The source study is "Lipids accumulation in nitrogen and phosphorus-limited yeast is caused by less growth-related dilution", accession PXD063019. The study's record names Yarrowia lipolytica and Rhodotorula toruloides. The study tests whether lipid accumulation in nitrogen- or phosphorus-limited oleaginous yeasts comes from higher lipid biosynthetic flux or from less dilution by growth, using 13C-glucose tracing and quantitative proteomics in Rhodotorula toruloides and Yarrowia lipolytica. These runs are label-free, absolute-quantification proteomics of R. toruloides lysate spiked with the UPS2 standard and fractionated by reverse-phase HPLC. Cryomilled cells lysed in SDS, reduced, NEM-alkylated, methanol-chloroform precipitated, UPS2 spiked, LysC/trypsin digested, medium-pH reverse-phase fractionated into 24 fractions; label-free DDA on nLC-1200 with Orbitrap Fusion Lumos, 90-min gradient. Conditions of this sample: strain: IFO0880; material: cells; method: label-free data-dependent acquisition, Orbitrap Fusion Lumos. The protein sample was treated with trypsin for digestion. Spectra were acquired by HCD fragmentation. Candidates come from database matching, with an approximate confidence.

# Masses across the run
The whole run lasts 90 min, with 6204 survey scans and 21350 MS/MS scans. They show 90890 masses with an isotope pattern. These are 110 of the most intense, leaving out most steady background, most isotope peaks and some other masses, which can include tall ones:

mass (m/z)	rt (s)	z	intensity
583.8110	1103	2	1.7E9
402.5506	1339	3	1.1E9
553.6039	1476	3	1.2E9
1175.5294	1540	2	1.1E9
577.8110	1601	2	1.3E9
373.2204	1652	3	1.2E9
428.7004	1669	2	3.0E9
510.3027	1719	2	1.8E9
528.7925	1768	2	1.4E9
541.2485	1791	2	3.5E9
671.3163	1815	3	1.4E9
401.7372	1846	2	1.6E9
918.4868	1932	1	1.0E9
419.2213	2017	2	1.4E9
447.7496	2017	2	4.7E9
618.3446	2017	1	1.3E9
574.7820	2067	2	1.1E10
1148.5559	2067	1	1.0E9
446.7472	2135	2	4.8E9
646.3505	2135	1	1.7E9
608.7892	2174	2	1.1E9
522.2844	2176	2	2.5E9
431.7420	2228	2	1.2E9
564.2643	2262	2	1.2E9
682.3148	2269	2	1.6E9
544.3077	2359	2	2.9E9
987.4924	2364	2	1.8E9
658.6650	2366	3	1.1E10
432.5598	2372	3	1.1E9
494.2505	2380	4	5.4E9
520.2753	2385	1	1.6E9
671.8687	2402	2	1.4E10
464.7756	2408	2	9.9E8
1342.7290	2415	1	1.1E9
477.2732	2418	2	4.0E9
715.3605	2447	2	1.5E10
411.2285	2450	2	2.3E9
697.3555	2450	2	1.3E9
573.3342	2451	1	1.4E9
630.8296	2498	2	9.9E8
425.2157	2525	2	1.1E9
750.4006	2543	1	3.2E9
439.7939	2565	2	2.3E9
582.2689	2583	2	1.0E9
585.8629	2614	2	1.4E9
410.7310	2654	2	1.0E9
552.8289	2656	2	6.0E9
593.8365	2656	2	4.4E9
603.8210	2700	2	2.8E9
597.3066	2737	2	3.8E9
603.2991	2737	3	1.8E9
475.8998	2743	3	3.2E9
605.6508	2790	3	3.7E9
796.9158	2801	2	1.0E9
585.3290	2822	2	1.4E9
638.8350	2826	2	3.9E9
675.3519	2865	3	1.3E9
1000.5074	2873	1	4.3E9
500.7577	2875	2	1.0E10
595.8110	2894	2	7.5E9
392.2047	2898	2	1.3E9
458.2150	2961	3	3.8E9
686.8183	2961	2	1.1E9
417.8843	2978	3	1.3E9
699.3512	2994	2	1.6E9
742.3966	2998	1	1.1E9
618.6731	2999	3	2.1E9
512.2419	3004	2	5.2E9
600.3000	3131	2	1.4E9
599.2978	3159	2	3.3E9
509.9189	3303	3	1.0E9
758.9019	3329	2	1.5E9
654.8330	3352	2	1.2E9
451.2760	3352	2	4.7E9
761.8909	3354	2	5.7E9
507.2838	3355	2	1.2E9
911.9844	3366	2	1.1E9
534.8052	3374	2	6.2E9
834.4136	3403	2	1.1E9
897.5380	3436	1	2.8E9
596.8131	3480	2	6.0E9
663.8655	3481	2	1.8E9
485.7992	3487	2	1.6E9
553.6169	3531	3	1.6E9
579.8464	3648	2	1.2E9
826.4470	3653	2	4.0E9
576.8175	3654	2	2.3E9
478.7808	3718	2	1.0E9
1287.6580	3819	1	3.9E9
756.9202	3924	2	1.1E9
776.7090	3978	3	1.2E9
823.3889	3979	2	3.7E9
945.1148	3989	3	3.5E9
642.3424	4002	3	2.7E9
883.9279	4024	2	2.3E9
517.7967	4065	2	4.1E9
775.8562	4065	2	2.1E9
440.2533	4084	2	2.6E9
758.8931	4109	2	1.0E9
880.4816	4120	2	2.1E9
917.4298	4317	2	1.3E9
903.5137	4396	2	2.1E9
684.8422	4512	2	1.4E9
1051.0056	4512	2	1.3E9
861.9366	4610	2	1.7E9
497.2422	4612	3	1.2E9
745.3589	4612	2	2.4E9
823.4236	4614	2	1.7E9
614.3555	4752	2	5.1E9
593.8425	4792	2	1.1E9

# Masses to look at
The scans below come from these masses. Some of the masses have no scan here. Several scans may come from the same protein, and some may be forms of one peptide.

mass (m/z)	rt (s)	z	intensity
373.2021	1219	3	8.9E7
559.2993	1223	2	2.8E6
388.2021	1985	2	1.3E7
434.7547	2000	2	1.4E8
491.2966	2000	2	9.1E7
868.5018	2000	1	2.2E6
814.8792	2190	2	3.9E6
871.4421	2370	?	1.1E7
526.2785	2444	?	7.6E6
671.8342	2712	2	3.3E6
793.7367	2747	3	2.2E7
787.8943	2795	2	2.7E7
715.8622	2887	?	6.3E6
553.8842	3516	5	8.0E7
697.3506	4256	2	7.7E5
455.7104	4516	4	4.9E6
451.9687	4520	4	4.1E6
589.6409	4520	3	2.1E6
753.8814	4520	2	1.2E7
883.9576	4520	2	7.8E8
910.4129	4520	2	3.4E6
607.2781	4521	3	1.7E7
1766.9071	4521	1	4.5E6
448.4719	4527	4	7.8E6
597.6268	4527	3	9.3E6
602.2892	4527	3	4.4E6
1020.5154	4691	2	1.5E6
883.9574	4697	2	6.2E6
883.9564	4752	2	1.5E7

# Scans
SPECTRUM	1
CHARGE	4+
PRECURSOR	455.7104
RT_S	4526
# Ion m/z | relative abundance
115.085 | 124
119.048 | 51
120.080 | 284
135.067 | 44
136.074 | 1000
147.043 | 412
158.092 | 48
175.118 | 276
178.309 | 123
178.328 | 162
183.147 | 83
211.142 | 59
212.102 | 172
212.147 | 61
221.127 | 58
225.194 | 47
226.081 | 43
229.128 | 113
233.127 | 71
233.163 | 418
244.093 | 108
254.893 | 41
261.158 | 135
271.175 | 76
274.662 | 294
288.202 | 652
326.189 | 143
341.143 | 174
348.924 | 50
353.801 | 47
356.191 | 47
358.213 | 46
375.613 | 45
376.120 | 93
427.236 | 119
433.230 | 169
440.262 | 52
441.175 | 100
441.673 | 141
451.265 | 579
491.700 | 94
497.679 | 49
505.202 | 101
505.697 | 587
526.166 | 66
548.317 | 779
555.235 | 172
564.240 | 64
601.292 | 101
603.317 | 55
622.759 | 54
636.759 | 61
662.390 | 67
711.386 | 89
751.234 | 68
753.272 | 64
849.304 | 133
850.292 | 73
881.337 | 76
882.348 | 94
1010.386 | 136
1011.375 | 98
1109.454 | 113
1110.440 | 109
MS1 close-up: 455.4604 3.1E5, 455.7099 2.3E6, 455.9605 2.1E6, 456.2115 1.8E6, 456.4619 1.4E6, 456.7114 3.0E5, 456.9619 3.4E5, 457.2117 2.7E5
Plausible peptides:
#1 IFPNEVQEVYPYLR with an iron(III) ion in place of three protons (+52.911 Da) (unlocalised) (probable, 90%)
Protein: RHTO0S05e06348g1_1 (RHTO0S_05e06348g, A0A061AZ67)
Peak identities:
- 120.080: imm F
- 136.074: imm Y
- 158.092: y1-NH3
- 175.118: y1
- 212.102: internal-PN
- 233.163: a2
- 261.158: b2
- 271.175: y2-NH3
- 274.662: y4(2+)
- 288.202: y2
- 356.191: y5(2+)
- 358.213: b3
- 451.265: y3
- 548.317: y4
- 711.386: y5
- 753.272: b6
- 881.337: b7
- 1010.386: b8
- 1109.454: b9

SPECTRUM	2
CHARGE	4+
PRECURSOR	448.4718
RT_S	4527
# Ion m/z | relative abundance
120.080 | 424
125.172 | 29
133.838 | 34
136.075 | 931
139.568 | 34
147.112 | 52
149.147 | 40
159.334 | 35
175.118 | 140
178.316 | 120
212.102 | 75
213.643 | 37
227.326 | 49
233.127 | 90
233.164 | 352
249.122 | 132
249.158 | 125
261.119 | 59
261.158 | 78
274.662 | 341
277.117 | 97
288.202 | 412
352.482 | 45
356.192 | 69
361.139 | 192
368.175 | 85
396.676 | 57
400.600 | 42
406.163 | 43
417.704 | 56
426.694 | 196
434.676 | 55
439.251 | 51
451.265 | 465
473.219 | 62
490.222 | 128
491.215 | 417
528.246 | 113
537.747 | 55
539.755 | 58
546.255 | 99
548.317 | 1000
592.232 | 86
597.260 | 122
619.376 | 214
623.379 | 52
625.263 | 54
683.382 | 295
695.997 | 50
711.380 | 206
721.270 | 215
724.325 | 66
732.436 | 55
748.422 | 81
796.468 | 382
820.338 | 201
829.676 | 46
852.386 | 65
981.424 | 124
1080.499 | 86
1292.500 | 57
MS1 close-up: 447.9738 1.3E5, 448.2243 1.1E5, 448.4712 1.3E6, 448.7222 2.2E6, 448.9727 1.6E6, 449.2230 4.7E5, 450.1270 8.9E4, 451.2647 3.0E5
Relative to scan 1, the neutral mass is about 28.95 Da lighter. Shared peaks include scan 1's b2, y1, y2, y3, y4, y4(2+), y5 and y5(2+). Shifted by that mass: scan 1's b6 to 724.325, b7 to 852.386, b8 to 981.424, b9 to 1080.499.
Plausible peptides:
#1 IFPNEVQEVYPYLR + an aluminium ion in place of three protons (+23.958 Da) (site open) (probable, 90%)
Protein: RHTO0S05e06348g1_1 (RHTO0S_05e06348g, A0A061AZ67)
Peak identities:
- 120.080: imm F
- 136.075: imm Y
- 175.118: y1
- 212.102: internal-PN
- 233.164: a2
- 261.158: b2
- 274.662: y4(2+)
- 288.202: y2
- 356.192: y5(2+)
- 451.265: y3
- 548.317: y4
- 592.232: internal-PNE(al)VQ
- 597.260: a5
- 625.263: b5
- 711.380: y5
- 721.270: internal-PNE(al)VQE
- 724.325: b6
- 852.386: b7
- 981.424: b8
- 1080.499: b9

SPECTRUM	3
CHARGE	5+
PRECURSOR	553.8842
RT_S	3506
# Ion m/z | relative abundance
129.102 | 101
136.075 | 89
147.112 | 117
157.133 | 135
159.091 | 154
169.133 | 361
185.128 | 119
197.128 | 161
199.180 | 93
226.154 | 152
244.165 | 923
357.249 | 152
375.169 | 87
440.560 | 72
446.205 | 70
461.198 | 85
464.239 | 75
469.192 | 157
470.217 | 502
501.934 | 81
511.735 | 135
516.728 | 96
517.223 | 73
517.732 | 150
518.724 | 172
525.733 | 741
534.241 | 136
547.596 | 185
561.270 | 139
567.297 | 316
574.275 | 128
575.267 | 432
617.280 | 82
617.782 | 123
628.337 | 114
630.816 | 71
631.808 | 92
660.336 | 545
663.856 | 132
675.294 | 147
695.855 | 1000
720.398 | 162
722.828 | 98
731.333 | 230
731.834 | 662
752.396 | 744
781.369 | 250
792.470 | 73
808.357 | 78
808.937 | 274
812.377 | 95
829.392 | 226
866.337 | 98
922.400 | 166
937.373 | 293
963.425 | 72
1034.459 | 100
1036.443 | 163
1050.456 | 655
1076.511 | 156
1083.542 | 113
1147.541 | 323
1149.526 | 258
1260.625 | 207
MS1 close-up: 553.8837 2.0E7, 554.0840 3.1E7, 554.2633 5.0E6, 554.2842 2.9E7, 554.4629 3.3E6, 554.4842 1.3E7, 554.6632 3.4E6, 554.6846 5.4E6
Plausible peptides:
#1 IAENHGADGGQVLIAWGM(ox)HGGHAIIPK (confident, 99%)
Protein: Xylose reductase (FGENESH: predicted gene_11.74, A0A0K3CLY8)
Peak identities:
- 129.102: y1-H2O
- 147.112: y1
- 157.133: a2
- 159.091: imm W
- 185.128: b2
- 226.154: y2-H2O
- 244.165: y2
- 357.249: y3
- 440.560: y12(3+)
- 464.239: y13(3+)
- 501.934: y14(3+)
- 516.728: b11-H2O(2+)
- 517.223: b11-NH3(2+)
- 525.733: b11(2+)
- 567.297: y11(2+)
- 575.267: b12(2+)
- 628.337: y12-CH4SO(2+)
- 631.808: b13(2+)
- 660.336: y12(2+)
- 663.856: y13-CH4SO(2+)
- 695.855: y13(2+)
- 720.398: y14-CH4SO(2+)
- 752.396: y14(2+)
- 792.470: y8
- 808.357: b8
- 808.937: y15(2+)
- 922.400: b10
- 1050.456: b11
- 1149.526: b12

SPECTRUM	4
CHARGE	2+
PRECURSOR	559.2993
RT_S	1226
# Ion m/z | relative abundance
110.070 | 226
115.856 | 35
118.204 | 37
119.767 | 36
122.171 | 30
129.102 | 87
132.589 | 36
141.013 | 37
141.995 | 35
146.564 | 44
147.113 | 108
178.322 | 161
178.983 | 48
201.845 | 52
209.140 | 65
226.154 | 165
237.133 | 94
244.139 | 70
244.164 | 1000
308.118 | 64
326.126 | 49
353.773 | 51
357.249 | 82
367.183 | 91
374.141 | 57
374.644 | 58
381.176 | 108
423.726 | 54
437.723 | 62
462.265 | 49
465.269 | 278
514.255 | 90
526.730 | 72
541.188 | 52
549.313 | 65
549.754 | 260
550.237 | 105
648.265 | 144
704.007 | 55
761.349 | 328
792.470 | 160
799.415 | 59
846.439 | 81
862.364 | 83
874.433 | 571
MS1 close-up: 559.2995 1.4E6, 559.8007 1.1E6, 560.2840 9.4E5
Relative to scan 3, this peptide measures about 1647.80 Da lighter. Recurring here: that scan's y1, y2, y3 and y8.
Plausible peptides:
#1 GMHGGHAIIPK (confident, 99%)
Protein: Xylose reductase (FGENESH: predicted gene_11.74, A0A0K3CLY8)
Peak identities:
- 110.070: imm H
- 129.102: y1-H2O
- 147.113: y1
- 226.154: y2-H2O
- 244.164: y2
- 308.118: b3-H2O
- 326.126: b3
- 357.249: y3
- 381.176: b8(2+)
- 437.723: b9(2+)
- 465.269: y9(2+)
- 648.265: b7
- 761.349: b8
- 792.470: y8
- 846.439: a9
- 874.433: b9

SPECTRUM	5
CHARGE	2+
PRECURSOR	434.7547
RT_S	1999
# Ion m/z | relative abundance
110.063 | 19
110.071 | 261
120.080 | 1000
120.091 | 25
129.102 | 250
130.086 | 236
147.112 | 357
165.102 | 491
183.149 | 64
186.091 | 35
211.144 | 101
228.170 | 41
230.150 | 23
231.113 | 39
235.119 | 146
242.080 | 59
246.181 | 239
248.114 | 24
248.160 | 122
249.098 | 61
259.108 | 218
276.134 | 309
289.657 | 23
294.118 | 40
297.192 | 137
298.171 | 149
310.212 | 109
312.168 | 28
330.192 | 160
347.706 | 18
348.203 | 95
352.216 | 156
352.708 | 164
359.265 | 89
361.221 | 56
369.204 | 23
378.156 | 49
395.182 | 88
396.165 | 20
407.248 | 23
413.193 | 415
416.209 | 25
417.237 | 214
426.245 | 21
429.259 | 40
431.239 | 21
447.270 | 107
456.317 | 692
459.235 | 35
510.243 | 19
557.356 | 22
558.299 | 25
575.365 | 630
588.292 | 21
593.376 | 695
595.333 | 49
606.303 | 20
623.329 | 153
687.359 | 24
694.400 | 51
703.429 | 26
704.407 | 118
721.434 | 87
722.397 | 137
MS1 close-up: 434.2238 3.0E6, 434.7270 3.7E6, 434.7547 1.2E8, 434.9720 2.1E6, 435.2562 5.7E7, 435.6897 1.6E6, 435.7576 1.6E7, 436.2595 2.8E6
Plausible peptides:
#1 FQHPIVK (confident, 99%)
Protein: Xylose reductase (FGENESH: predicted gene_11.74, A0A0K3CLY8)
Peak identities:
- 110.071: imm H
- 120.080: imm F
- 129.102: y1-H2O
- 130.086: y1-NH3
- 147.112: y1
- 183.149: internal-PI-CO
- 211.144: internal-PI
- 228.170: y2-H2O
- 235.119: internal-HP
- 246.181: y2
- 259.108: b2-NH3
- 276.134: b2
- 297.192: y5(2+)
- 310.212: internal-PIV
- 312.168: b5(2+)
- 348.203: internal-HPI
- 352.708: y6-NH3(2+)
- 359.265: y3
- 361.221: y6(2+)
- 395.182: b3-H2O
- 396.165: b3-NH3
- 413.193: b3
- 426.245: precursor-NH3(2+)
- 447.270: internal-HPIV
- 456.317: y4
- 510.243: b4
- 593.376: y5
- 595.333: a5
- 606.303: b5-NH3
- 623.329: b5
- 694.400: a6
- 704.407: y6-NH3
- 721.434: y6
- 722.397: b6

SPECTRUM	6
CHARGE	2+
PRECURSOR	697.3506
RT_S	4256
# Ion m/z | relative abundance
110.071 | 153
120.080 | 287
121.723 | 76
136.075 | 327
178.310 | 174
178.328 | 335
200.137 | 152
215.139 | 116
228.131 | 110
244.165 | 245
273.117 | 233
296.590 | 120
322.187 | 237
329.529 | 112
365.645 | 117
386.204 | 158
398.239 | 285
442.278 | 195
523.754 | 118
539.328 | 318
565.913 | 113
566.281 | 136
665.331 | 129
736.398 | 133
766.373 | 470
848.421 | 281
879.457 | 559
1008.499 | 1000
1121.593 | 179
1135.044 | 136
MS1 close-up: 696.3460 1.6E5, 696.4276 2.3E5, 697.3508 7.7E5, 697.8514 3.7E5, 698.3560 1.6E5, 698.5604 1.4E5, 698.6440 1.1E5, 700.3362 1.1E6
Plausible peptides:
#1 SANIELTIDDFR (confident, 99%)
Protein: dihydroxy-acid dehydratase (AAT19DRAFT_14626, A0A2T0A8E1)
Peak identities:
- 120.080: imm F
- 215.139: internal-LT
- 273.117: b3
- 322.187: y2
- 386.204: b4
- 665.331: y5
- 766.373: y6
- 879.457: y7
- 1008.499: y8
- 1121.593: y9

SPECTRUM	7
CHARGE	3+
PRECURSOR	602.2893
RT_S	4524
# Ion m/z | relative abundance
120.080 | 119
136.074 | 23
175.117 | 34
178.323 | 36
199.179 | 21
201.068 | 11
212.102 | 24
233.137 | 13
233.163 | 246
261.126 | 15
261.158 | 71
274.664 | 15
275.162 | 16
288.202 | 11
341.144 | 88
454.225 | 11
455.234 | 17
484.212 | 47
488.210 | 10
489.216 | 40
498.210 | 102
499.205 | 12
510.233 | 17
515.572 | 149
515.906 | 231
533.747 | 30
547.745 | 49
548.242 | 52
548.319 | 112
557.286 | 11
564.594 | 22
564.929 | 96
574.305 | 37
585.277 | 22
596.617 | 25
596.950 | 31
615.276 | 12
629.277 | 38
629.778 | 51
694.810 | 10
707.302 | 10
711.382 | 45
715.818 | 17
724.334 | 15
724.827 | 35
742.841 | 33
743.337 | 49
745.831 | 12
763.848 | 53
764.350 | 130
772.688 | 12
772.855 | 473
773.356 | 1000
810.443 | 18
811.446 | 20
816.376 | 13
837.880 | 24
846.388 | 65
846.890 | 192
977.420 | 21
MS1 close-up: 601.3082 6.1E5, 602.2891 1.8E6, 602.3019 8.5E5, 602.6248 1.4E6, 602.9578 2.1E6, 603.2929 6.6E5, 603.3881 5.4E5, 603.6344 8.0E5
Compared with scan 2, this peptide measures about 13.99 Da heavier. Recurring here: scan 2's b2, y1, y2, y4, y4(2+) and y5.
Plausible peptides:
#1 IFPNEVQEVYPYLR, carrying a calcium ion in place of two protons (+37.947 Da) at an undetermined site (probable, 90%)
Protein: RHTO0S05e06348g1_1 (RHTO0S_05e06348g, A0A061AZ67)
Peak identities:
- 120.080: imm F
- 136.074: imm Y
- 175.117: y1
- 233.163: a2
- 261.158: b2
- 274.664: y4(2+)
- 288.202: y2
- 341.144: internal-PNE
- 455.234: b4-NH3
- 488.210: internal-FPNE
- 489.216: y7(2+)
- 515.572: y12(3+)
- 515.906: y12(3+)+i
- 548.319: y4
- 564.594: y13(3+)
- 596.617: precursor-NH3(3+)
- 596.950: precursor-NH3(3+)+i
- 711.382: y5
- 715.818: y11-NH3(2+)
- 724.334: y11(2+)
- 763.848: y12-H2O(2+)
- 764.350: y12-NH3(2+)
- 772.855: y12(2+)
- 810.443: y6
- 837.880: y13-NH3(2+)
- 846.388: y13(2+)
- 977.420: b8-H2O

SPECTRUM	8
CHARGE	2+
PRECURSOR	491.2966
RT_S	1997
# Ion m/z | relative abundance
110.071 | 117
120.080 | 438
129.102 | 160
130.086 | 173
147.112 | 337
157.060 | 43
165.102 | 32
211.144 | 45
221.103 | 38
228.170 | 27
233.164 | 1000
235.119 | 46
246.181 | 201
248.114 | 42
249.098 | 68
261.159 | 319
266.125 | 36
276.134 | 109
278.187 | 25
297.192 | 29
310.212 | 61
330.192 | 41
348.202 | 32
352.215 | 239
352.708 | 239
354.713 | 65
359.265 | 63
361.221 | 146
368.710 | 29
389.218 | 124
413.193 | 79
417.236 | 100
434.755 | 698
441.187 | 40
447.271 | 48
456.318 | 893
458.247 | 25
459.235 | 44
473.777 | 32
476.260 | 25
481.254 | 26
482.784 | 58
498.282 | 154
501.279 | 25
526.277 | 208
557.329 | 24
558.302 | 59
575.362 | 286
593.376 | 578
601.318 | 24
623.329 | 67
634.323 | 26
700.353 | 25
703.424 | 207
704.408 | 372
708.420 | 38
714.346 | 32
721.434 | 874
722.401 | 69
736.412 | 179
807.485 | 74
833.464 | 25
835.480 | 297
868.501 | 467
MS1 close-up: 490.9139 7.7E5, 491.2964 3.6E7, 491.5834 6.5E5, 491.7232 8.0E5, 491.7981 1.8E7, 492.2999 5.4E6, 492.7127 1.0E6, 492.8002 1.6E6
Against scan 5, the neutral mass is about 113.08 Da heavier. The two peak together, so the shorter may have broken off the longer in the ion source. Recurring here: scan 5's y1, y2, y3, y4, y5, y5(2+), y6 and y6(2+). Shifted by that mass, divided by the ion's charge: that scan's b2 to 389.218 (b3 here), b3 to 526.277 (b4 here), b4 to 623.329 (b5 here), b5 to 736.412 (b6 here), b5(2+) to 368.710 (b6(2+) here).
Plausible peptides:
#1 LFQHPIVK (confident, 99%)
Protein: Xylose reductase (FGENESH: predicted gene_11.74, A0A0K3CLY8)
Peak identities:
- 110.071: imm H
- 120.080: imm F
- 129.102: y1-H2O
- 130.086: y1-NH3
- 147.112: y1
- 211.144: internal-PI
- 228.170: y2-H2O
- 233.164: a2
- 235.119: internal-HP
- 246.181: y2
- 261.159: b2
- 266.125: internal-QH
- 276.134: internal-FQ
- 297.192: y5(2+)
- 310.212: internal-PIV
- 348.202: internal-HPI
- 352.708: y6-NH3(2+)
- 359.265: y3
- 361.221: y6(2+)
- 368.710: b6(2+)
- 389.218: b3
- 413.193: internal-FQH
- 434.755: y7(2+)
- 447.271: internal-HPIV
- 456.318: y4
- 476.260: internal-QHPI
- 482.784: precursor-NH3(2+)
- 498.282: a4
- 526.277: b4
- 593.376: y5
- 623.329: b5
- 704.408: y6-NH3
- 708.420: a6
- 721.434: y6
- 736.412: b6
- 807.485: a7
- 835.480: b7
- 868.501: y7

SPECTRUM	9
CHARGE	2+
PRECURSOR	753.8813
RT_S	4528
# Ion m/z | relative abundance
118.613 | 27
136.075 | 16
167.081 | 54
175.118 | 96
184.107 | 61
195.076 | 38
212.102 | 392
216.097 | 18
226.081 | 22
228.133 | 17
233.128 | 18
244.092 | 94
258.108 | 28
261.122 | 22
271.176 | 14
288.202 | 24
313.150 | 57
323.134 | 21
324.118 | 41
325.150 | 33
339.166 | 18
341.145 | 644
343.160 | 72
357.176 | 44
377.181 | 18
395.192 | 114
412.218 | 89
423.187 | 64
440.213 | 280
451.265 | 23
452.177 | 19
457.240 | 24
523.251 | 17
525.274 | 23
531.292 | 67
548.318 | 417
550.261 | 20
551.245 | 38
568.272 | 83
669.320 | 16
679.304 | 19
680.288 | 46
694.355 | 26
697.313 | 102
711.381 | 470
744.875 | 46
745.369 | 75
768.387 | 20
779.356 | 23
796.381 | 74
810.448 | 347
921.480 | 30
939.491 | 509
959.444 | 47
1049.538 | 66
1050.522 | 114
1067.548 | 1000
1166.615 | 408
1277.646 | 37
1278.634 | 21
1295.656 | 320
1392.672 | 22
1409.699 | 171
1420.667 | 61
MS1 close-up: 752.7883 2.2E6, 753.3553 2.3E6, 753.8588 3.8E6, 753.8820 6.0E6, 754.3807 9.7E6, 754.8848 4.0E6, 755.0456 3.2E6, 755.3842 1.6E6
Relative to scan 2, the neutral mass is about 284.11 Da lighter. Recurring here: scan 2's y1, y2, y3, y4 and y5. Moved by the same mass: scan 2's b5 to 341.145 (b3 here), b6 to 440.213 (b4 here), b7 to 568.272 (b5 here), b8 to 697.313 (b6 here), b9 to 796.381 (b7 here).
Plausible peptides:
#1 PNEVQEVYPYLR (confident, 99%)
Protein: RHTO0S05e06348g1_1 (RHTO0S_05e06348g, A0A061AZ67)
Peak identities:
- 136.075: imm Y
- 175.118: y1
- 184.107: a2
- 195.076: b2-NH3
- 212.102: b2
- 216.097: internal-NE-CO
- 226.081: internal-NE-H2O
- 228.133: internal-VQ
- 233.128: internal-YP-CO
- 244.092: internal-NE
- 258.108: internal-QE
- 261.122: internal-YP
- 271.176: y2-NH3
- 288.202: y2
- 313.150: a3
- 323.134: b3-H2O
- 324.118: b3-NH3
- 325.150: internal-NEV-H2O
- 339.166: internal-EVQ-H2O
- 341.145: b3
- 343.160: internal-NEV
- 357.176: internal-EVQ
- 412.218: a4
- 423.187: b4-NH3
- 440.213: b4
- 451.265: y3
- 523.251: internal-VYPY
- 525.274: y8-H2O(2+)
- 531.292: y4-NH3
- 548.318: y4
- 550.261: b5-H2O
- 551.245: b5-NH3
- 568.272: b5
- 669.320: a6
- 679.304: b6-H2O
- 680.288: b6-NH3
- 694.355: y5-NH3
- 697.313: b6
- 711.381: y5
- 744.875: precursor-H2O(2+)
- 745.369: precursor-NH3(2+)
- 768.387: a7
- 779.356: b7-NH3
- 796.381: b7
- 810.448: y6
- 921.480: y7-H2O
- 939.491: y7
- 959.444: b8
- 1049.538: y8-H2O
- 1050.522: y8-NH3
- 1067.548: y8
- 1166.615: y9
- 1277.646: y10-H2O
- 1278.634: y10-NH3
- 1295.656: y10
- 1392.672: y11-NH3
- 1409.699: y11

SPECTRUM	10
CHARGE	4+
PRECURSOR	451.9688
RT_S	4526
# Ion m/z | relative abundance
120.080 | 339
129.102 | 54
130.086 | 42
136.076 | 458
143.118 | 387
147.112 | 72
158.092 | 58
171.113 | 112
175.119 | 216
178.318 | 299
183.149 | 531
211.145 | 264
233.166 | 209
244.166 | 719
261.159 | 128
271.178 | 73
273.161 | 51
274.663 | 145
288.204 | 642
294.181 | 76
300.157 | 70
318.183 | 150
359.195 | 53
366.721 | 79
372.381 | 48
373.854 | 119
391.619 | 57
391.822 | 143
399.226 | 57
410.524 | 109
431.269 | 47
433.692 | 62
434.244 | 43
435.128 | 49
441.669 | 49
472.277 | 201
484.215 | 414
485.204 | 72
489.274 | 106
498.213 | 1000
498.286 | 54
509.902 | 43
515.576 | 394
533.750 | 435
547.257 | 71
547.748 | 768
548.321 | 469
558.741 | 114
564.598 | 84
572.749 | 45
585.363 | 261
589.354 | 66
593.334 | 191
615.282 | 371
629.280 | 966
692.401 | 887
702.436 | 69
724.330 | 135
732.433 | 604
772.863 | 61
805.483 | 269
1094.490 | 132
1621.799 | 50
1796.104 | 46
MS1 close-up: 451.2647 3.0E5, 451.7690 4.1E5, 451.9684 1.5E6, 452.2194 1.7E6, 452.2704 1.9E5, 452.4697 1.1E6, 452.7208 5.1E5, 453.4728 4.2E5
Plausible peptides:
#1 IFPNEVQEVYPYLR, carrying a calcium ion in place of two protons (+37.947 Da) at an undetermined site (possible, 40%)
Protein: RHTO0S05e06348g1_1 (RHTO0S_05e06348g, A0A061AZ67), if the peptide is right
Peak identities:
- 120.080: imm F
- 136.076: imm Y
- 158.092: y1-NH3
- 175.119: y1
- 233.166: a2
- 261.159: b2
- 271.178: y2-NH3
- 274.663: y4(2+)
- 288.204: y2
- 434.244: y3-NH3
- 548.321: y4
- 724.330: y11(2+)
- 772.863: y12(2+)
- 1094.490: b9

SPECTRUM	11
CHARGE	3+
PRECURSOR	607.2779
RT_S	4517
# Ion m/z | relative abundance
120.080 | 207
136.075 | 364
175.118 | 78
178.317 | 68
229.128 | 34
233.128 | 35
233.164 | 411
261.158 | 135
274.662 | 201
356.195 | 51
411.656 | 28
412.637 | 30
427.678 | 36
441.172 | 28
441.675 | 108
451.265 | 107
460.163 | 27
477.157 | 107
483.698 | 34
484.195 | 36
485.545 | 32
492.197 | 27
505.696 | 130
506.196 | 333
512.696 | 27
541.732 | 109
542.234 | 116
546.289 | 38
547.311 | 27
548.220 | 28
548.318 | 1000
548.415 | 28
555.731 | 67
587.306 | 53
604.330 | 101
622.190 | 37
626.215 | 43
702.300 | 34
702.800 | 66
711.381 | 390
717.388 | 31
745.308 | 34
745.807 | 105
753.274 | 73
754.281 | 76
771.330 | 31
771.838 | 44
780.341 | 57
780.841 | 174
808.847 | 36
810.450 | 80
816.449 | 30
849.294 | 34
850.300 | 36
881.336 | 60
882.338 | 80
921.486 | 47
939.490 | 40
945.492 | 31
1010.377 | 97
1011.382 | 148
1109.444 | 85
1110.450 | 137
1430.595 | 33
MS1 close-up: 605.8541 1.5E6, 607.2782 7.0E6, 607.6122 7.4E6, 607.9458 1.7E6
The same neutral mass as scan 1, in a different charge state and at about the same time. The peaks in common include that scan's b8, b9, y1, y3, y4, y4(2+), y5 and y5(2+).
Plausible peptides:
#1 IFPNEVQEVYPYLR plus an iron(III) ion in place of three protons (+52.911 Da), site not determined (probable, 90%)
Protein: RHTO0S05e06348g1_1 (RHTO0S_05e06348g, A0A061AZ67)
Peak identities:
- 120.080: imm F
- 136.075: imm Y
- 175.118: y1
- 233.164: a2
- 261.158: b2
- 274.662: y4(2+)
- 356.195: y5(2+)
- 451.265: y3
- 548.318: y4
- 711.381: y5
- 753.274: b6
- 771.330: y12-H2O(2+)
- 771.838: y12-H2O(2+)+i
- 780.341: y12(2+)
- 810.450: y6
- 881.336: b7
- 921.486: y7-H2O
- 939.490: y7
- 1010.377: b8
- 1109.444: b9

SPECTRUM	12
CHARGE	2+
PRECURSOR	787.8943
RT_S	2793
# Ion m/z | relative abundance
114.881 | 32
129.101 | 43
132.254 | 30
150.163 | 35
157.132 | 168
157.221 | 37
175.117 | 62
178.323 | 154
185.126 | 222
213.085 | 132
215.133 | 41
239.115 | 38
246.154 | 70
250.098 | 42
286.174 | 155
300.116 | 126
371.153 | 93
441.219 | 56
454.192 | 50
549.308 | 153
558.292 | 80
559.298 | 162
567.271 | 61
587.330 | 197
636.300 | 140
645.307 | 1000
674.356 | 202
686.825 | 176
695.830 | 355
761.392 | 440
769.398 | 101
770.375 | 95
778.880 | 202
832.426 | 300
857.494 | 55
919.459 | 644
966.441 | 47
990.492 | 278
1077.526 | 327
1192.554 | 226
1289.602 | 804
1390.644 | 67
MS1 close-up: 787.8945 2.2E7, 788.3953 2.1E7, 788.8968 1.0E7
Plausible peptides: no reliable match

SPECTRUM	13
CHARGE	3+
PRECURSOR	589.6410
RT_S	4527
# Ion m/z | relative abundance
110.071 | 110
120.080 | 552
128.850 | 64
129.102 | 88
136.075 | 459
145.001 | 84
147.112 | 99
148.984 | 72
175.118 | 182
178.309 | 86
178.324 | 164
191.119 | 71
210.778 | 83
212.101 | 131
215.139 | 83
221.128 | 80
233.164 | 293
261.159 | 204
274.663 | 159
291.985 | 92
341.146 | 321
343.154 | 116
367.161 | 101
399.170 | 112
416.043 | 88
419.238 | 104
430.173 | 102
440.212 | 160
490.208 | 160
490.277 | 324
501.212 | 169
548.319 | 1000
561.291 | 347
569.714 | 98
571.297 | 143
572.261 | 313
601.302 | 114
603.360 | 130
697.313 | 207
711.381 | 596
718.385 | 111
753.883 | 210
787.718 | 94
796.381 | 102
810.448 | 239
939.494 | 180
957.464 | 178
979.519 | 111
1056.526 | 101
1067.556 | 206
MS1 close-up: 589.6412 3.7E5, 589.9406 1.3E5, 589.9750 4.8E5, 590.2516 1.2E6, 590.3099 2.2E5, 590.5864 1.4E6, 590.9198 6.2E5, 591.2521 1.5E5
Relative to scan 2, this peptide measures about 23.96 Da lighter. Recurring here: that scan's b2, y1, y4, y4(2+) and y5. Moved by the same mass: that scan's b5 to 601.302, b8 to 957.464, b9 to 1056.526.
Plausible peptides:
#1 IFPNEVQEVYPYLR (confident, 99%)
Protein: RHTO0S05e06348g1_1 (RHTO0S_05e06348g, A0A061AZ67)
Peak identities:
- 120.080: imm F
- 136.075: imm Y
- 175.118: y1
- 212.101: internal-PN
- 233.164: a2
- 261.159: b2
- 274.663: y4(2+)
- 341.146: internal-PNE
- 440.212: internal-PNEV
- 548.319: y4
- 601.302: b5
- 697.313: internal-PNEVQE
- 711.381: y5
- 753.883: y12(2+)
- 810.448: y6
- 939.494: y7
- 957.464: b8
- 1056.526: b9
- 1067.556: y8

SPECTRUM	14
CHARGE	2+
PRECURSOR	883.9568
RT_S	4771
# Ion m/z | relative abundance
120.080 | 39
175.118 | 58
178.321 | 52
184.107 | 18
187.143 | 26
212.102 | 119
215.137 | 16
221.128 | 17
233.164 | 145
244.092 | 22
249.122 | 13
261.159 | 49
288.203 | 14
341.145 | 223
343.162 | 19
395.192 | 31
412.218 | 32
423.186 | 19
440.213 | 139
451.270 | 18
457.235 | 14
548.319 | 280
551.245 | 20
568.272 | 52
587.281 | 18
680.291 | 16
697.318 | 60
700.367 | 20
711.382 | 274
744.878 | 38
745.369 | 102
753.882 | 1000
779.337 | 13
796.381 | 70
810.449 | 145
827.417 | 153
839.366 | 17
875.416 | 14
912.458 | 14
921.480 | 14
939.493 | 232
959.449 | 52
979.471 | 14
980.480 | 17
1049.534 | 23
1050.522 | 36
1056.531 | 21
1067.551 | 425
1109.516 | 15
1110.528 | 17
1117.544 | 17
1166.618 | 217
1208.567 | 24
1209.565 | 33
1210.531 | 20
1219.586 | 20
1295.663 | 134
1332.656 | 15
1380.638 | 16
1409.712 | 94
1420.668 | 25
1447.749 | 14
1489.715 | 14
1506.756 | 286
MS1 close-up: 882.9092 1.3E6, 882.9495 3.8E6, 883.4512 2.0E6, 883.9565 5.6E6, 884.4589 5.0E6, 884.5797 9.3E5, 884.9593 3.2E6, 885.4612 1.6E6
Same neutral mass as scan 13, at another charge, but 4 min later. Shared peaks include scan 13's b9, y1, y4, y5, y6, y7, y8 and y12(2+).
Plausible peptides:
#1 IFPNEVQEVYPYLR (confident, 99%)
Protein: RHTO0S05e06348g1_1 (RHTO0S_05e06348g, A0A061AZ67)
Peak identities:
- 120.080: imm F
- 175.118: y1
- 184.107: internal-PN-CO
- 212.102: internal-PN
- 233.164: a2
- 244.092: internal-NE
- 261.159: b2
- 288.203: y2
- 341.145: internal-PNE
- 343.162: internal-NEV
- 440.213: internal-PNEV
- 451.270: y3
- 548.319: y4
- 568.272: internal-PNEVQ
- 697.318: internal-PNEVQE
- 700.367: b6
- 711.382: y5
- 744.878: y12-H2O(2+)
- 745.369: y12-NH3(2+)
- 753.882: y12(2+)
- 810.449: y6
- 827.417: y13(2+)
- 921.480: y7-H2O
- 939.493: y7
- 1049.534: y8-H2O
- 1050.522: y8-NH3
- 1056.531: b9
- 1067.551: y8
- 1166.618: y9
- 1295.663: y10
- 1409.712: y11
- 1506.756: y12

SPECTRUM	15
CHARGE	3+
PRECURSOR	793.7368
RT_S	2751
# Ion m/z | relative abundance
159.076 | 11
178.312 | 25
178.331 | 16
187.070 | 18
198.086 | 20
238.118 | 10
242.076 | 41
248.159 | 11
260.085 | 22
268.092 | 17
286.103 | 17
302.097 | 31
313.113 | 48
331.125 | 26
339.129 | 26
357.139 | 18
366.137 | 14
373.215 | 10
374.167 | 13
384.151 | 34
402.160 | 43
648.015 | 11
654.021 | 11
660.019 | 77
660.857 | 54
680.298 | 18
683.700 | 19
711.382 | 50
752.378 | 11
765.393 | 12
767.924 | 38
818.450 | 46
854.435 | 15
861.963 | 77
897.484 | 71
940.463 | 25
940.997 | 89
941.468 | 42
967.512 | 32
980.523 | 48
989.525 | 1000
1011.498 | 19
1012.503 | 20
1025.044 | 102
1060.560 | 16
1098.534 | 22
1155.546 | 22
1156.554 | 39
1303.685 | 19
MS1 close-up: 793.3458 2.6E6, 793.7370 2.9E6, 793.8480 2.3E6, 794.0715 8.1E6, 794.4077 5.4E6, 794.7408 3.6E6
Plausible peptides:
#1 DGSAAPSASTLTPANGLGPNARPTR (confident, 99%)
Protein: FGENESH: predicted gene_9.96 protein (FGENESH: predicted gene_9.96, A0A0K3CGS1)
Peak identities:
- 159.076: internal-SA
- 242.076: b3-H2O
- 260.085: b3
- 313.113: b4-H2O
- 331.125: b4
- 373.215: y3
- 374.167: a5
- 384.151: b5-H2O
- 402.160: b5
- 660.857: y13(2+)
- 711.382: y14(2+)
- 767.924: y15(2+)
- 818.450: y16(2+)
- 861.963: y17(2+)
- 897.484: y18(2+)
- 940.997: y19(2+)
- 980.523: y20-H2O(2+)
- 989.525: y20(2+)
- 1025.044: y21(2+)
- 1060.560: y22(2+)
- 1156.554: b13
- 1303.685: y13-NH3

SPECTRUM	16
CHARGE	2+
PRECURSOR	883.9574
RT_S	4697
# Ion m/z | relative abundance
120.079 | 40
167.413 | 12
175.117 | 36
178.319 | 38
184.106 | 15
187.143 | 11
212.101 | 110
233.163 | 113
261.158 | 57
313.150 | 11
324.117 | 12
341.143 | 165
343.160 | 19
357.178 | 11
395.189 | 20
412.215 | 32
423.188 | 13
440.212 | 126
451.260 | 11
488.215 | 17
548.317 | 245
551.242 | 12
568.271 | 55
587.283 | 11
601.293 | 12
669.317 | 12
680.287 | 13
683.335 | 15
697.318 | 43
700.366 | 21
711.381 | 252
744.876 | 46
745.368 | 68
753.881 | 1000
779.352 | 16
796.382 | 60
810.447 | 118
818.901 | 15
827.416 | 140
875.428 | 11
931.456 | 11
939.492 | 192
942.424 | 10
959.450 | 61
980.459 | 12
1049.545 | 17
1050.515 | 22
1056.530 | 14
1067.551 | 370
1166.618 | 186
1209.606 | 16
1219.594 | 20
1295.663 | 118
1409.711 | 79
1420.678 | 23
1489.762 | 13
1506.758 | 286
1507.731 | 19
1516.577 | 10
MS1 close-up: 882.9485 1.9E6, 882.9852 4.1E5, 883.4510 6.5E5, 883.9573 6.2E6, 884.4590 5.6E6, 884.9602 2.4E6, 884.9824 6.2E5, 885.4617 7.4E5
Same neutral mass as scan 13, at another charge, but 3 min later. Recurring here: that scan's b9, y1, y4, y5, y6, y7, y8 and y12(2+).
Plausible peptides:
#1 IFPNEVQEVYPYLR (confident, 99%)
Protein: RHTO0S05e06348g1_1 (RHTO0S_05e06348g, A0A061AZ67)
Peak identities:
- 120.079: imm F
- 175.117: y1
- 184.106: internal-PN-CO
- 212.101: internal-PN
- 233.163: a2
- 261.158: b2
- 341.143: internal-PNE
- 343.160: internal-NEV
- 357.178: internal-EVQ
- 440.212: internal-PNEV
- 451.260: y3
- 488.215: internal-FPNE
- 548.317: y4
- 568.271: internal-PNEVQ
- 601.293: b5
- 683.335: b6-NH3
- 697.318: internal-PNEVQE
- 700.366: b6
- 711.381: y5
- 744.876: y12-H2O(2+)
- 745.368: y12-NH3(2+)
- 753.881: y12(2+)
- 810.447: y6
- 818.901: y13-NH3(2+)
- 827.416: y13(2+)
- 939.492: y7
- 1049.545: y8-H2O
- 1050.515: y8-NH3
- 1056.530: b9
- 1067.551: y8
- 1166.618: y9
- 1219.594: b10
- 1295.663: y10
- 1409.711: y11
- 1506.758: y12

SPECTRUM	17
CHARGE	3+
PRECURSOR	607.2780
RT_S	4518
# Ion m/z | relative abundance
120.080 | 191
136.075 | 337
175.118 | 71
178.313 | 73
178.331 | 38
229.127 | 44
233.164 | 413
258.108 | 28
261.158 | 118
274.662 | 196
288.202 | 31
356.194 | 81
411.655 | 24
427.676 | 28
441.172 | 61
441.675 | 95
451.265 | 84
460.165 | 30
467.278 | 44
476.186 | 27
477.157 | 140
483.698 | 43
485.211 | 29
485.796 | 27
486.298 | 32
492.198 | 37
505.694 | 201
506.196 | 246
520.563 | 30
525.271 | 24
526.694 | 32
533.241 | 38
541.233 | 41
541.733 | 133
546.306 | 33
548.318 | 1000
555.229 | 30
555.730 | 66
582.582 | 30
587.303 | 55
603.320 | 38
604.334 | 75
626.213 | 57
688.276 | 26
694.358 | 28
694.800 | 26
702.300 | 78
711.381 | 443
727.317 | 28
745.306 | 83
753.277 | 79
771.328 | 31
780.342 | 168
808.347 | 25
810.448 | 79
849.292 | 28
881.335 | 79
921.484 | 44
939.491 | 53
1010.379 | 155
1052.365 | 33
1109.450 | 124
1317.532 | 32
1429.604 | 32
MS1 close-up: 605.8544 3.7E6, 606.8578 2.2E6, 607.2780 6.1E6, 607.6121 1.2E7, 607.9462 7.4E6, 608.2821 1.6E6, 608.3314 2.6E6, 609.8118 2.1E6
The same precursor as scan 11 and at about the same time. The peaks in common include scan 11's y3, y4, y4(2+), y5, y5(2+), y6, y7 and y12(2+).
Plausible peptides:
#1 IFPNEVQEVYPYLR with an iron(III) ion in place of three protons (+52.911 Da); the site is not settled (probable, 90%)
Protein: RHTO0S05e06348g1_1 (RHTO0S_05e06348g, A0A061AZ67)
Peak identities:
- 120.080: imm F
- 136.075: imm Y
- 175.118: y1
- 233.164: a2
- 258.108: internal-QE
- 261.158: b2
- 274.662: y4(2+)
- 288.202: y2
- 356.194: y5(2+)
- 451.265: y3
- 520.563: y12(3+)
- 525.271: y8-H2O(2+)
- 548.318: y4
- 694.358: y5-NH3
- 711.381: y5
- 753.277: b6
- 771.328: y12-H2O(2+)
- 780.342: y12(2+)
- 810.448: y6
- 881.335: b7
- 921.484: y7-H2O
- 939.491: y7
- 1010.379: b8
- 1109.450: b9

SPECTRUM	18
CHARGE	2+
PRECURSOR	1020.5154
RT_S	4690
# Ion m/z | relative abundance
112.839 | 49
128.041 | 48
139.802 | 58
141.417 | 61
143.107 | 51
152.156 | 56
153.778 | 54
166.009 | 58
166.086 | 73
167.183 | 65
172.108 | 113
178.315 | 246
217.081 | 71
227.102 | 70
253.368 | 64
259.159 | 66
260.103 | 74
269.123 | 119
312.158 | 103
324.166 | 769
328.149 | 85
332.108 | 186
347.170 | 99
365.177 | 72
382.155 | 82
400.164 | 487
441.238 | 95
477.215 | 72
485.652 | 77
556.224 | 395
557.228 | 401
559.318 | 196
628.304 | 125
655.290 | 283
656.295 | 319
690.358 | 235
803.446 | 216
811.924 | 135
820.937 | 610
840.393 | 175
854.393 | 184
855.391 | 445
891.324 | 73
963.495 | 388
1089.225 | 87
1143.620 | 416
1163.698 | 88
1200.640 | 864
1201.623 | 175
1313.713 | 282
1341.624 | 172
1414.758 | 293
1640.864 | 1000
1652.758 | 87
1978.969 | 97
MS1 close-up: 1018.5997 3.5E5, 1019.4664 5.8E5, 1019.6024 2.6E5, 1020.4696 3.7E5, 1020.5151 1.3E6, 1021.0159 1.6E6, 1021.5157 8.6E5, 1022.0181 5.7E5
Plausible peptides:
#1 GGPGMPETLGPTAAIMGAGLGGK (probable, 90%)
Protein: dihydroxy-acid dehydratase (AAT19DRAFT_14626, A0A2T0A8E1)
Peak identities:
- 227.102: internal-PE
- 269.123: b4
- 328.149: internal-PET
- 382.155: b5-H2O
- 400.164: b5
- 559.318: y7
- 690.358: y8
- 803.446: y9
- 811.924: y18-H2O(2+)
- 820.937: y18(2+)
- 840.393: b9
- 963.495: y21(2+)
- 1143.620: y13
- 1200.640: y14
- 1313.713: y15
- 1414.758: y16
- 1640.864: y18

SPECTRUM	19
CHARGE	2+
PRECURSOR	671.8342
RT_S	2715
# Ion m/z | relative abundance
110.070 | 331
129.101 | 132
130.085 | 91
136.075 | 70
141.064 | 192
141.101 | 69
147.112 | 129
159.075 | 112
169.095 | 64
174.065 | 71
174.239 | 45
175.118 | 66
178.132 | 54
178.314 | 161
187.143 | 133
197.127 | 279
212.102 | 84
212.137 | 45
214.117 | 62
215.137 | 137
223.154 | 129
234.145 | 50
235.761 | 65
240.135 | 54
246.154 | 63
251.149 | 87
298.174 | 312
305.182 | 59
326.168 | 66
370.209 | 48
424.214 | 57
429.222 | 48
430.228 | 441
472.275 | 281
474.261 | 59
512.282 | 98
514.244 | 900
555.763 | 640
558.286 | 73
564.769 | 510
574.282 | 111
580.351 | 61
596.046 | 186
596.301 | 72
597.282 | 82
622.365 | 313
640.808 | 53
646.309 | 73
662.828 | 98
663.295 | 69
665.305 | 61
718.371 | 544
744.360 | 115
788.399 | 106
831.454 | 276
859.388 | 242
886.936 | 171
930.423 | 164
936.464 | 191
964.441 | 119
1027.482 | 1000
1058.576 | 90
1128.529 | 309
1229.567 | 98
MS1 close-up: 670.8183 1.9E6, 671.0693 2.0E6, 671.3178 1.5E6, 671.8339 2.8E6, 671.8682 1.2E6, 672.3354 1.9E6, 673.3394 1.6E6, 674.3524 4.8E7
Plausible peptides:
#1 ITTPAN(deam)WQPGEK (confident, 99%)
Protein: RHTO0S05e06348g1_1 (RHTO0S_05e06348g, A0A061AZ67)
Peak identities:
- 129.101: y1-H2O
- 130.085: y1-NH3
- 141.101: internal-PA-CO
- 147.112: y1
- 169.095: internal-PA
- 187.143: a2
- 197.127: b2-H2O
- 215.137: b2
- 298.174: b3-H2O
- 430.228: y4
- 514.244: y9(2+)
- 555.763: y10-H2O(2+)
- 558.286: y5
- 564.769: y10(2+)
- 662.828: precursor-H2O(2+)
- 744.360: y6
- 859.388: y7
- 930.423: y8
- 1027.482: y9
- 1128.529: y10
- 1229.567: y11

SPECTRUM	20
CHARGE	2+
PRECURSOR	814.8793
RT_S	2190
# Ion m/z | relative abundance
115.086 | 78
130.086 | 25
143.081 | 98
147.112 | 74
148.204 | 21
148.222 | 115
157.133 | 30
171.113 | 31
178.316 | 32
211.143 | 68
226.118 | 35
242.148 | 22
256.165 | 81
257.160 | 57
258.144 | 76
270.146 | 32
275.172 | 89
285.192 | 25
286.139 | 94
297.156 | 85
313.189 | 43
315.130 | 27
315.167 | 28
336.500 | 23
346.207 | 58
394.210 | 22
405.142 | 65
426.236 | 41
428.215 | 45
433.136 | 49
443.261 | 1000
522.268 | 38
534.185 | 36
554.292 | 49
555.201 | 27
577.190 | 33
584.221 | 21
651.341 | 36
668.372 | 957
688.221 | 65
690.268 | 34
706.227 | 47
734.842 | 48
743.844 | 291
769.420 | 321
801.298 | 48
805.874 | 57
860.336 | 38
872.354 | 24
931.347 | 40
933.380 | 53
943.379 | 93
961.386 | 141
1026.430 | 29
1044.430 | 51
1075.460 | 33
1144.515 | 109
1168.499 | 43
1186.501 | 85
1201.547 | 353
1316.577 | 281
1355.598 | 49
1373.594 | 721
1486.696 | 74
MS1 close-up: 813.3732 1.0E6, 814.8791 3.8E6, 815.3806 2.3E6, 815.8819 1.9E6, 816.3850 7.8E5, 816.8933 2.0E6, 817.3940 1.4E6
Plausible peptides: none found

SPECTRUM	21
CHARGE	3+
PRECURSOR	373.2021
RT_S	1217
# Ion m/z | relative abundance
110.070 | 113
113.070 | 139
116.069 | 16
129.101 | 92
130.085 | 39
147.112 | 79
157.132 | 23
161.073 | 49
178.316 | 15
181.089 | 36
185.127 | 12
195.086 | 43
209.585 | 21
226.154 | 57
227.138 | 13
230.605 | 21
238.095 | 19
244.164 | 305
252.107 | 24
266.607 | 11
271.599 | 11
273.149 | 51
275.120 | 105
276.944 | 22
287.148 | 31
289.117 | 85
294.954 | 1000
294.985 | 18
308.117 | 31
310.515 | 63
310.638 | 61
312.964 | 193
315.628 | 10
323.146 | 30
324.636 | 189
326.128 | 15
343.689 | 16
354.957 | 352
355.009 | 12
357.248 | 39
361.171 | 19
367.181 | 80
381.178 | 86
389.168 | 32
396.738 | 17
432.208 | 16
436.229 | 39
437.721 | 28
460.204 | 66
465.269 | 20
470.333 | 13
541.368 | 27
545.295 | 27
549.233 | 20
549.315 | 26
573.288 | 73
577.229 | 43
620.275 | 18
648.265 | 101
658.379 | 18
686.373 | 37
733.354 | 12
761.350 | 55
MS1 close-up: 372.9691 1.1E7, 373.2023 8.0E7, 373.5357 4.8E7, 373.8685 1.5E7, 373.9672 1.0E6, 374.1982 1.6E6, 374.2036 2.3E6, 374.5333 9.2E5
Same neutral mass as scan 4, at another charge and at about the same time. Shared peaks include that scan's b7, b8, b8(2+), b9(2+), y1, y2, y3 and y9(2+).
Plausible peptides:
#1 GMHGGHAIIPK (confident, 99%)
Protein: Xylose reductase (FGENESH: predicted gene_11.74, A0A0K3CLY8)
Peak identities:
- 110.070: imm H
- 129.101: y1-H2O
- 130.085: y1-NH3
- 147.112: y1
- 161.073: a2
- 226.154: y2-H2O
- 227.138: y2-NH3
- 244.164: y2
- 252.107: internal-HGG
- 289.117: b6(2+)
- 308.117: b3-H2O
- 310.515: y9(3+)
- 315.628: b7-H2O(2+)
- 323.146: internal-GGHA
- 324.636: b7(2+)
- 326.128: b3
- 357.248: y3
- 381.178: b8(2+)
- 389.168: internal-HGGH
- 396.738: y8(2+)
- 437.721: b9(2+)
- 465.269: y9(2+)
- 470.333: y4
- 541.368: y5
- 549.233: a6
- 577.229: b6
- 648.265: b7
- 733.354: a8
- 761.350: b8

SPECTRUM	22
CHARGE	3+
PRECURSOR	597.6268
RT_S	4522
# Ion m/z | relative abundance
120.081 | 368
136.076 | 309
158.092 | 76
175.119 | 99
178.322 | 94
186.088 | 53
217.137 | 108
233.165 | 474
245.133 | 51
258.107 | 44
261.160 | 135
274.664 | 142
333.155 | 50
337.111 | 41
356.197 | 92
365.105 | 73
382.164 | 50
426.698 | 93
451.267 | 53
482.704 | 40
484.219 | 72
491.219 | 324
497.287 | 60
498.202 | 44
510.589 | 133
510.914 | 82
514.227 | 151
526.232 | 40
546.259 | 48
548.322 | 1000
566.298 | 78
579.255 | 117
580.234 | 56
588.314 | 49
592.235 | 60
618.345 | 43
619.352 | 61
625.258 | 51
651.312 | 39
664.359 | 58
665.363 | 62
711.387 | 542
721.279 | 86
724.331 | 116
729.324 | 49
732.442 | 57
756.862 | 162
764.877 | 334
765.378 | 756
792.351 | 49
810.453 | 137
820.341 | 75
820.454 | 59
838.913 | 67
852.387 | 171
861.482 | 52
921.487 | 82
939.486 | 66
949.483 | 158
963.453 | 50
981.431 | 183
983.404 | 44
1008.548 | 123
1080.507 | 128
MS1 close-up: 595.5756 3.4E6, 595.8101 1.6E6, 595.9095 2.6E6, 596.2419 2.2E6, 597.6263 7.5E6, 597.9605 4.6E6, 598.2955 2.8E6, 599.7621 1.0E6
Same neutral mass as scan 2, in a different charge state and at about the same time. Shared peaks include scan 2's b8, b9, y1, y3, y4, y4(2+), y5 and y5(2+).
Plausible peptides:
#1 IFPNEVQEVYPYLR with an aluminium ion in place of three protons (+23.958 Da); the site is not settled (probable, 90%)
Protein: RHTO0S05e06348g1_1 (RHTO0S_05e06348g, A0A061AZ67)
Peak identities:
- 120.081: imm F
- 136.076: imm Y
- 158.092: y1-NH3
- 175.119: y1
- 233.165: a2
- 258.107: internal-QE
- 261.160: b2
- 274.664: y4(2+)
- 356.197: y5(2+)
- 365.105: internal-PNE(al)
- 451.267: y3
- 510.914: y12(3+)
- 548.322: y4
- 592.235: internal-PNE(al)VQ
- 625.258: b5
- 651.312: y10-H2O(2+)
- 711.387: y5
- 721.279: internal-PNE(al)VQE
- 724.331: b6
- 756.862: y12-H2O(2+)
- 810.453: y6
- 852.387: b7
- 921.487: y7-H2O
- 981.431: b8
- 1080.507: b9

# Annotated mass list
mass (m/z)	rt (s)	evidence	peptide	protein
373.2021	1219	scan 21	GMHGGHAIIPK	Xylose reductase (A0A0K3CLY8)
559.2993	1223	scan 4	GMHGGHAIIPK	Xylose reductase (A0A0K3CLY8)
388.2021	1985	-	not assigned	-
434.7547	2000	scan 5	FQHPIVK	Xylose reductase (A0A0K3CLY8)
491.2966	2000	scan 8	LFQHPIVK	Xylose reductase (A0A0K3CLY8)
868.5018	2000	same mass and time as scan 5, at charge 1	FQHPIVK	Xylose reductase (A0A0K3CLY8)
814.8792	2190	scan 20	not assigned	-
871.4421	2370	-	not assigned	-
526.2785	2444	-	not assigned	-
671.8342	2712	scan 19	ITTPAN(deam)WQPGEK	RHTO0S05e06348g1_1 (A0A061AZ67)
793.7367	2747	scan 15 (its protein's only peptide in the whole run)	DGSAAPSASTLTPANGLGPNARPTR	FGENESH: predicted gene_9.96 protein (A0A0K3CGS1) (rests on one peptide)
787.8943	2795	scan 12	not assigned	-
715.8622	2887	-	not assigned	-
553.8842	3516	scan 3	IAENHGADGGQVLIAWGM(ox)HGGHAIIPK	Xylose reductase (A0A0K3CLY8)
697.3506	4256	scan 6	SANIELTIDDFR	dihydroxy-acid dehydratase (A0A2T0A8E1)
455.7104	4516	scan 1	IFPNEVQEVYPYLR with an iron(III) ion in place of three protons (+52.911 Da); the site is not settled	RHTO0S05e06348g1_1 (A0A061AZ67)
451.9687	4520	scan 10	IFPNEVQEVYPYLR plus a calcium ion in place of two protons (+37.947 Da), site not determined (only a guess)	RHTO0S05e06348g1_1 (A0A061AZ67), if the peptide is right
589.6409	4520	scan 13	IFPNEVQEVYPYLR	RHTO0S05e06348g1_1 (A0A061AZ67)
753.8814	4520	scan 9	PNEVQEVYPYLR	RHTO0S05e06348g1_1 (A0A061AZ67)
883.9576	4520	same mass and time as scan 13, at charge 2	IFPNEVQEVYPYLR	RHTO0S05e06348g1_1 (A0A061AZ67)
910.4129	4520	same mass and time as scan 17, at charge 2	IFPNEVQEVYPYLR with an iron(III) ion in place of three protons (+52.911 Da) (unlocalised)	RHTO0S05e06348g1_1 (A0A061AZ67)
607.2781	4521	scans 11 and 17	IFPNEVQEVYPYLR with an iron(III) ion in place of three protons (+52.911 Da); the site is not settled	RHTO0S05e06348g1_1 (A0A061AZ67)
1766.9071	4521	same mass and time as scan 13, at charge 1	IFPNEVQEVYPYLR	RHTO0S05e06348g1_1 (A0A061AZ67)
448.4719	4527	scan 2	IFPNEVQEVYPYLR with an aluminium ion in place of three protons (+23.958 Da) (unlocalised)	RHTO0S05e06348g1_1 (A0A061AZ67)
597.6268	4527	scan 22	IFPNEVQEVYPYLR and an aluminium ion in place of three protons (+23.958 Da), position not fixed by the fragments	RHTO0S05e06348g1_1 (A0A061AZ67)
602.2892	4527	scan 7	IFPNEVQEVYPYLR + a calcium ion in place of two protons (+37.947 Da) (site open)	RHTO0S05e06348g1_1 (A0A061AZ67)
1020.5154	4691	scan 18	GGPGMPETLGPTAAIMGAGLGGK	dihydroxy-acid dehydratase (A0A2T0A8E1)
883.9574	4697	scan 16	IFPNEVQEVYPYLR	RHTO0S05e06348g1_1 (A0A061AZ67)
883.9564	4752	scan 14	IFPNEVQEVYPYLR	RHTO0S05e06348g1_1 (A0A061AZ67)

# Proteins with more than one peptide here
- Scans 1, 2, 7, 9, 11, 13, 14, 16, 17, 19 and 22: 3 peptides of RHTO0S05e06348g1_1 (RHTO0S_05e06348g, A0A061AZ67). These scans cover residues 177-188 and 203-216 of its 220 residues. Scan 10 may belong here too.
- Scans 3, 4, 5, 8 and 21: 4 peptides of Xylose reductase (FGENESH: predicted gene_11.74, A0A0K3CLY8). These scans cover residues 226-233 and 235-261 of its 326 residues.
- Scans 6 and 18: 2 peptides of dihydroxy-acid dehydratase (AAT19DRAFT_14626, A0A2T0A8E1). These scans cover residues 311-322 and 469-491 of its 585 residues.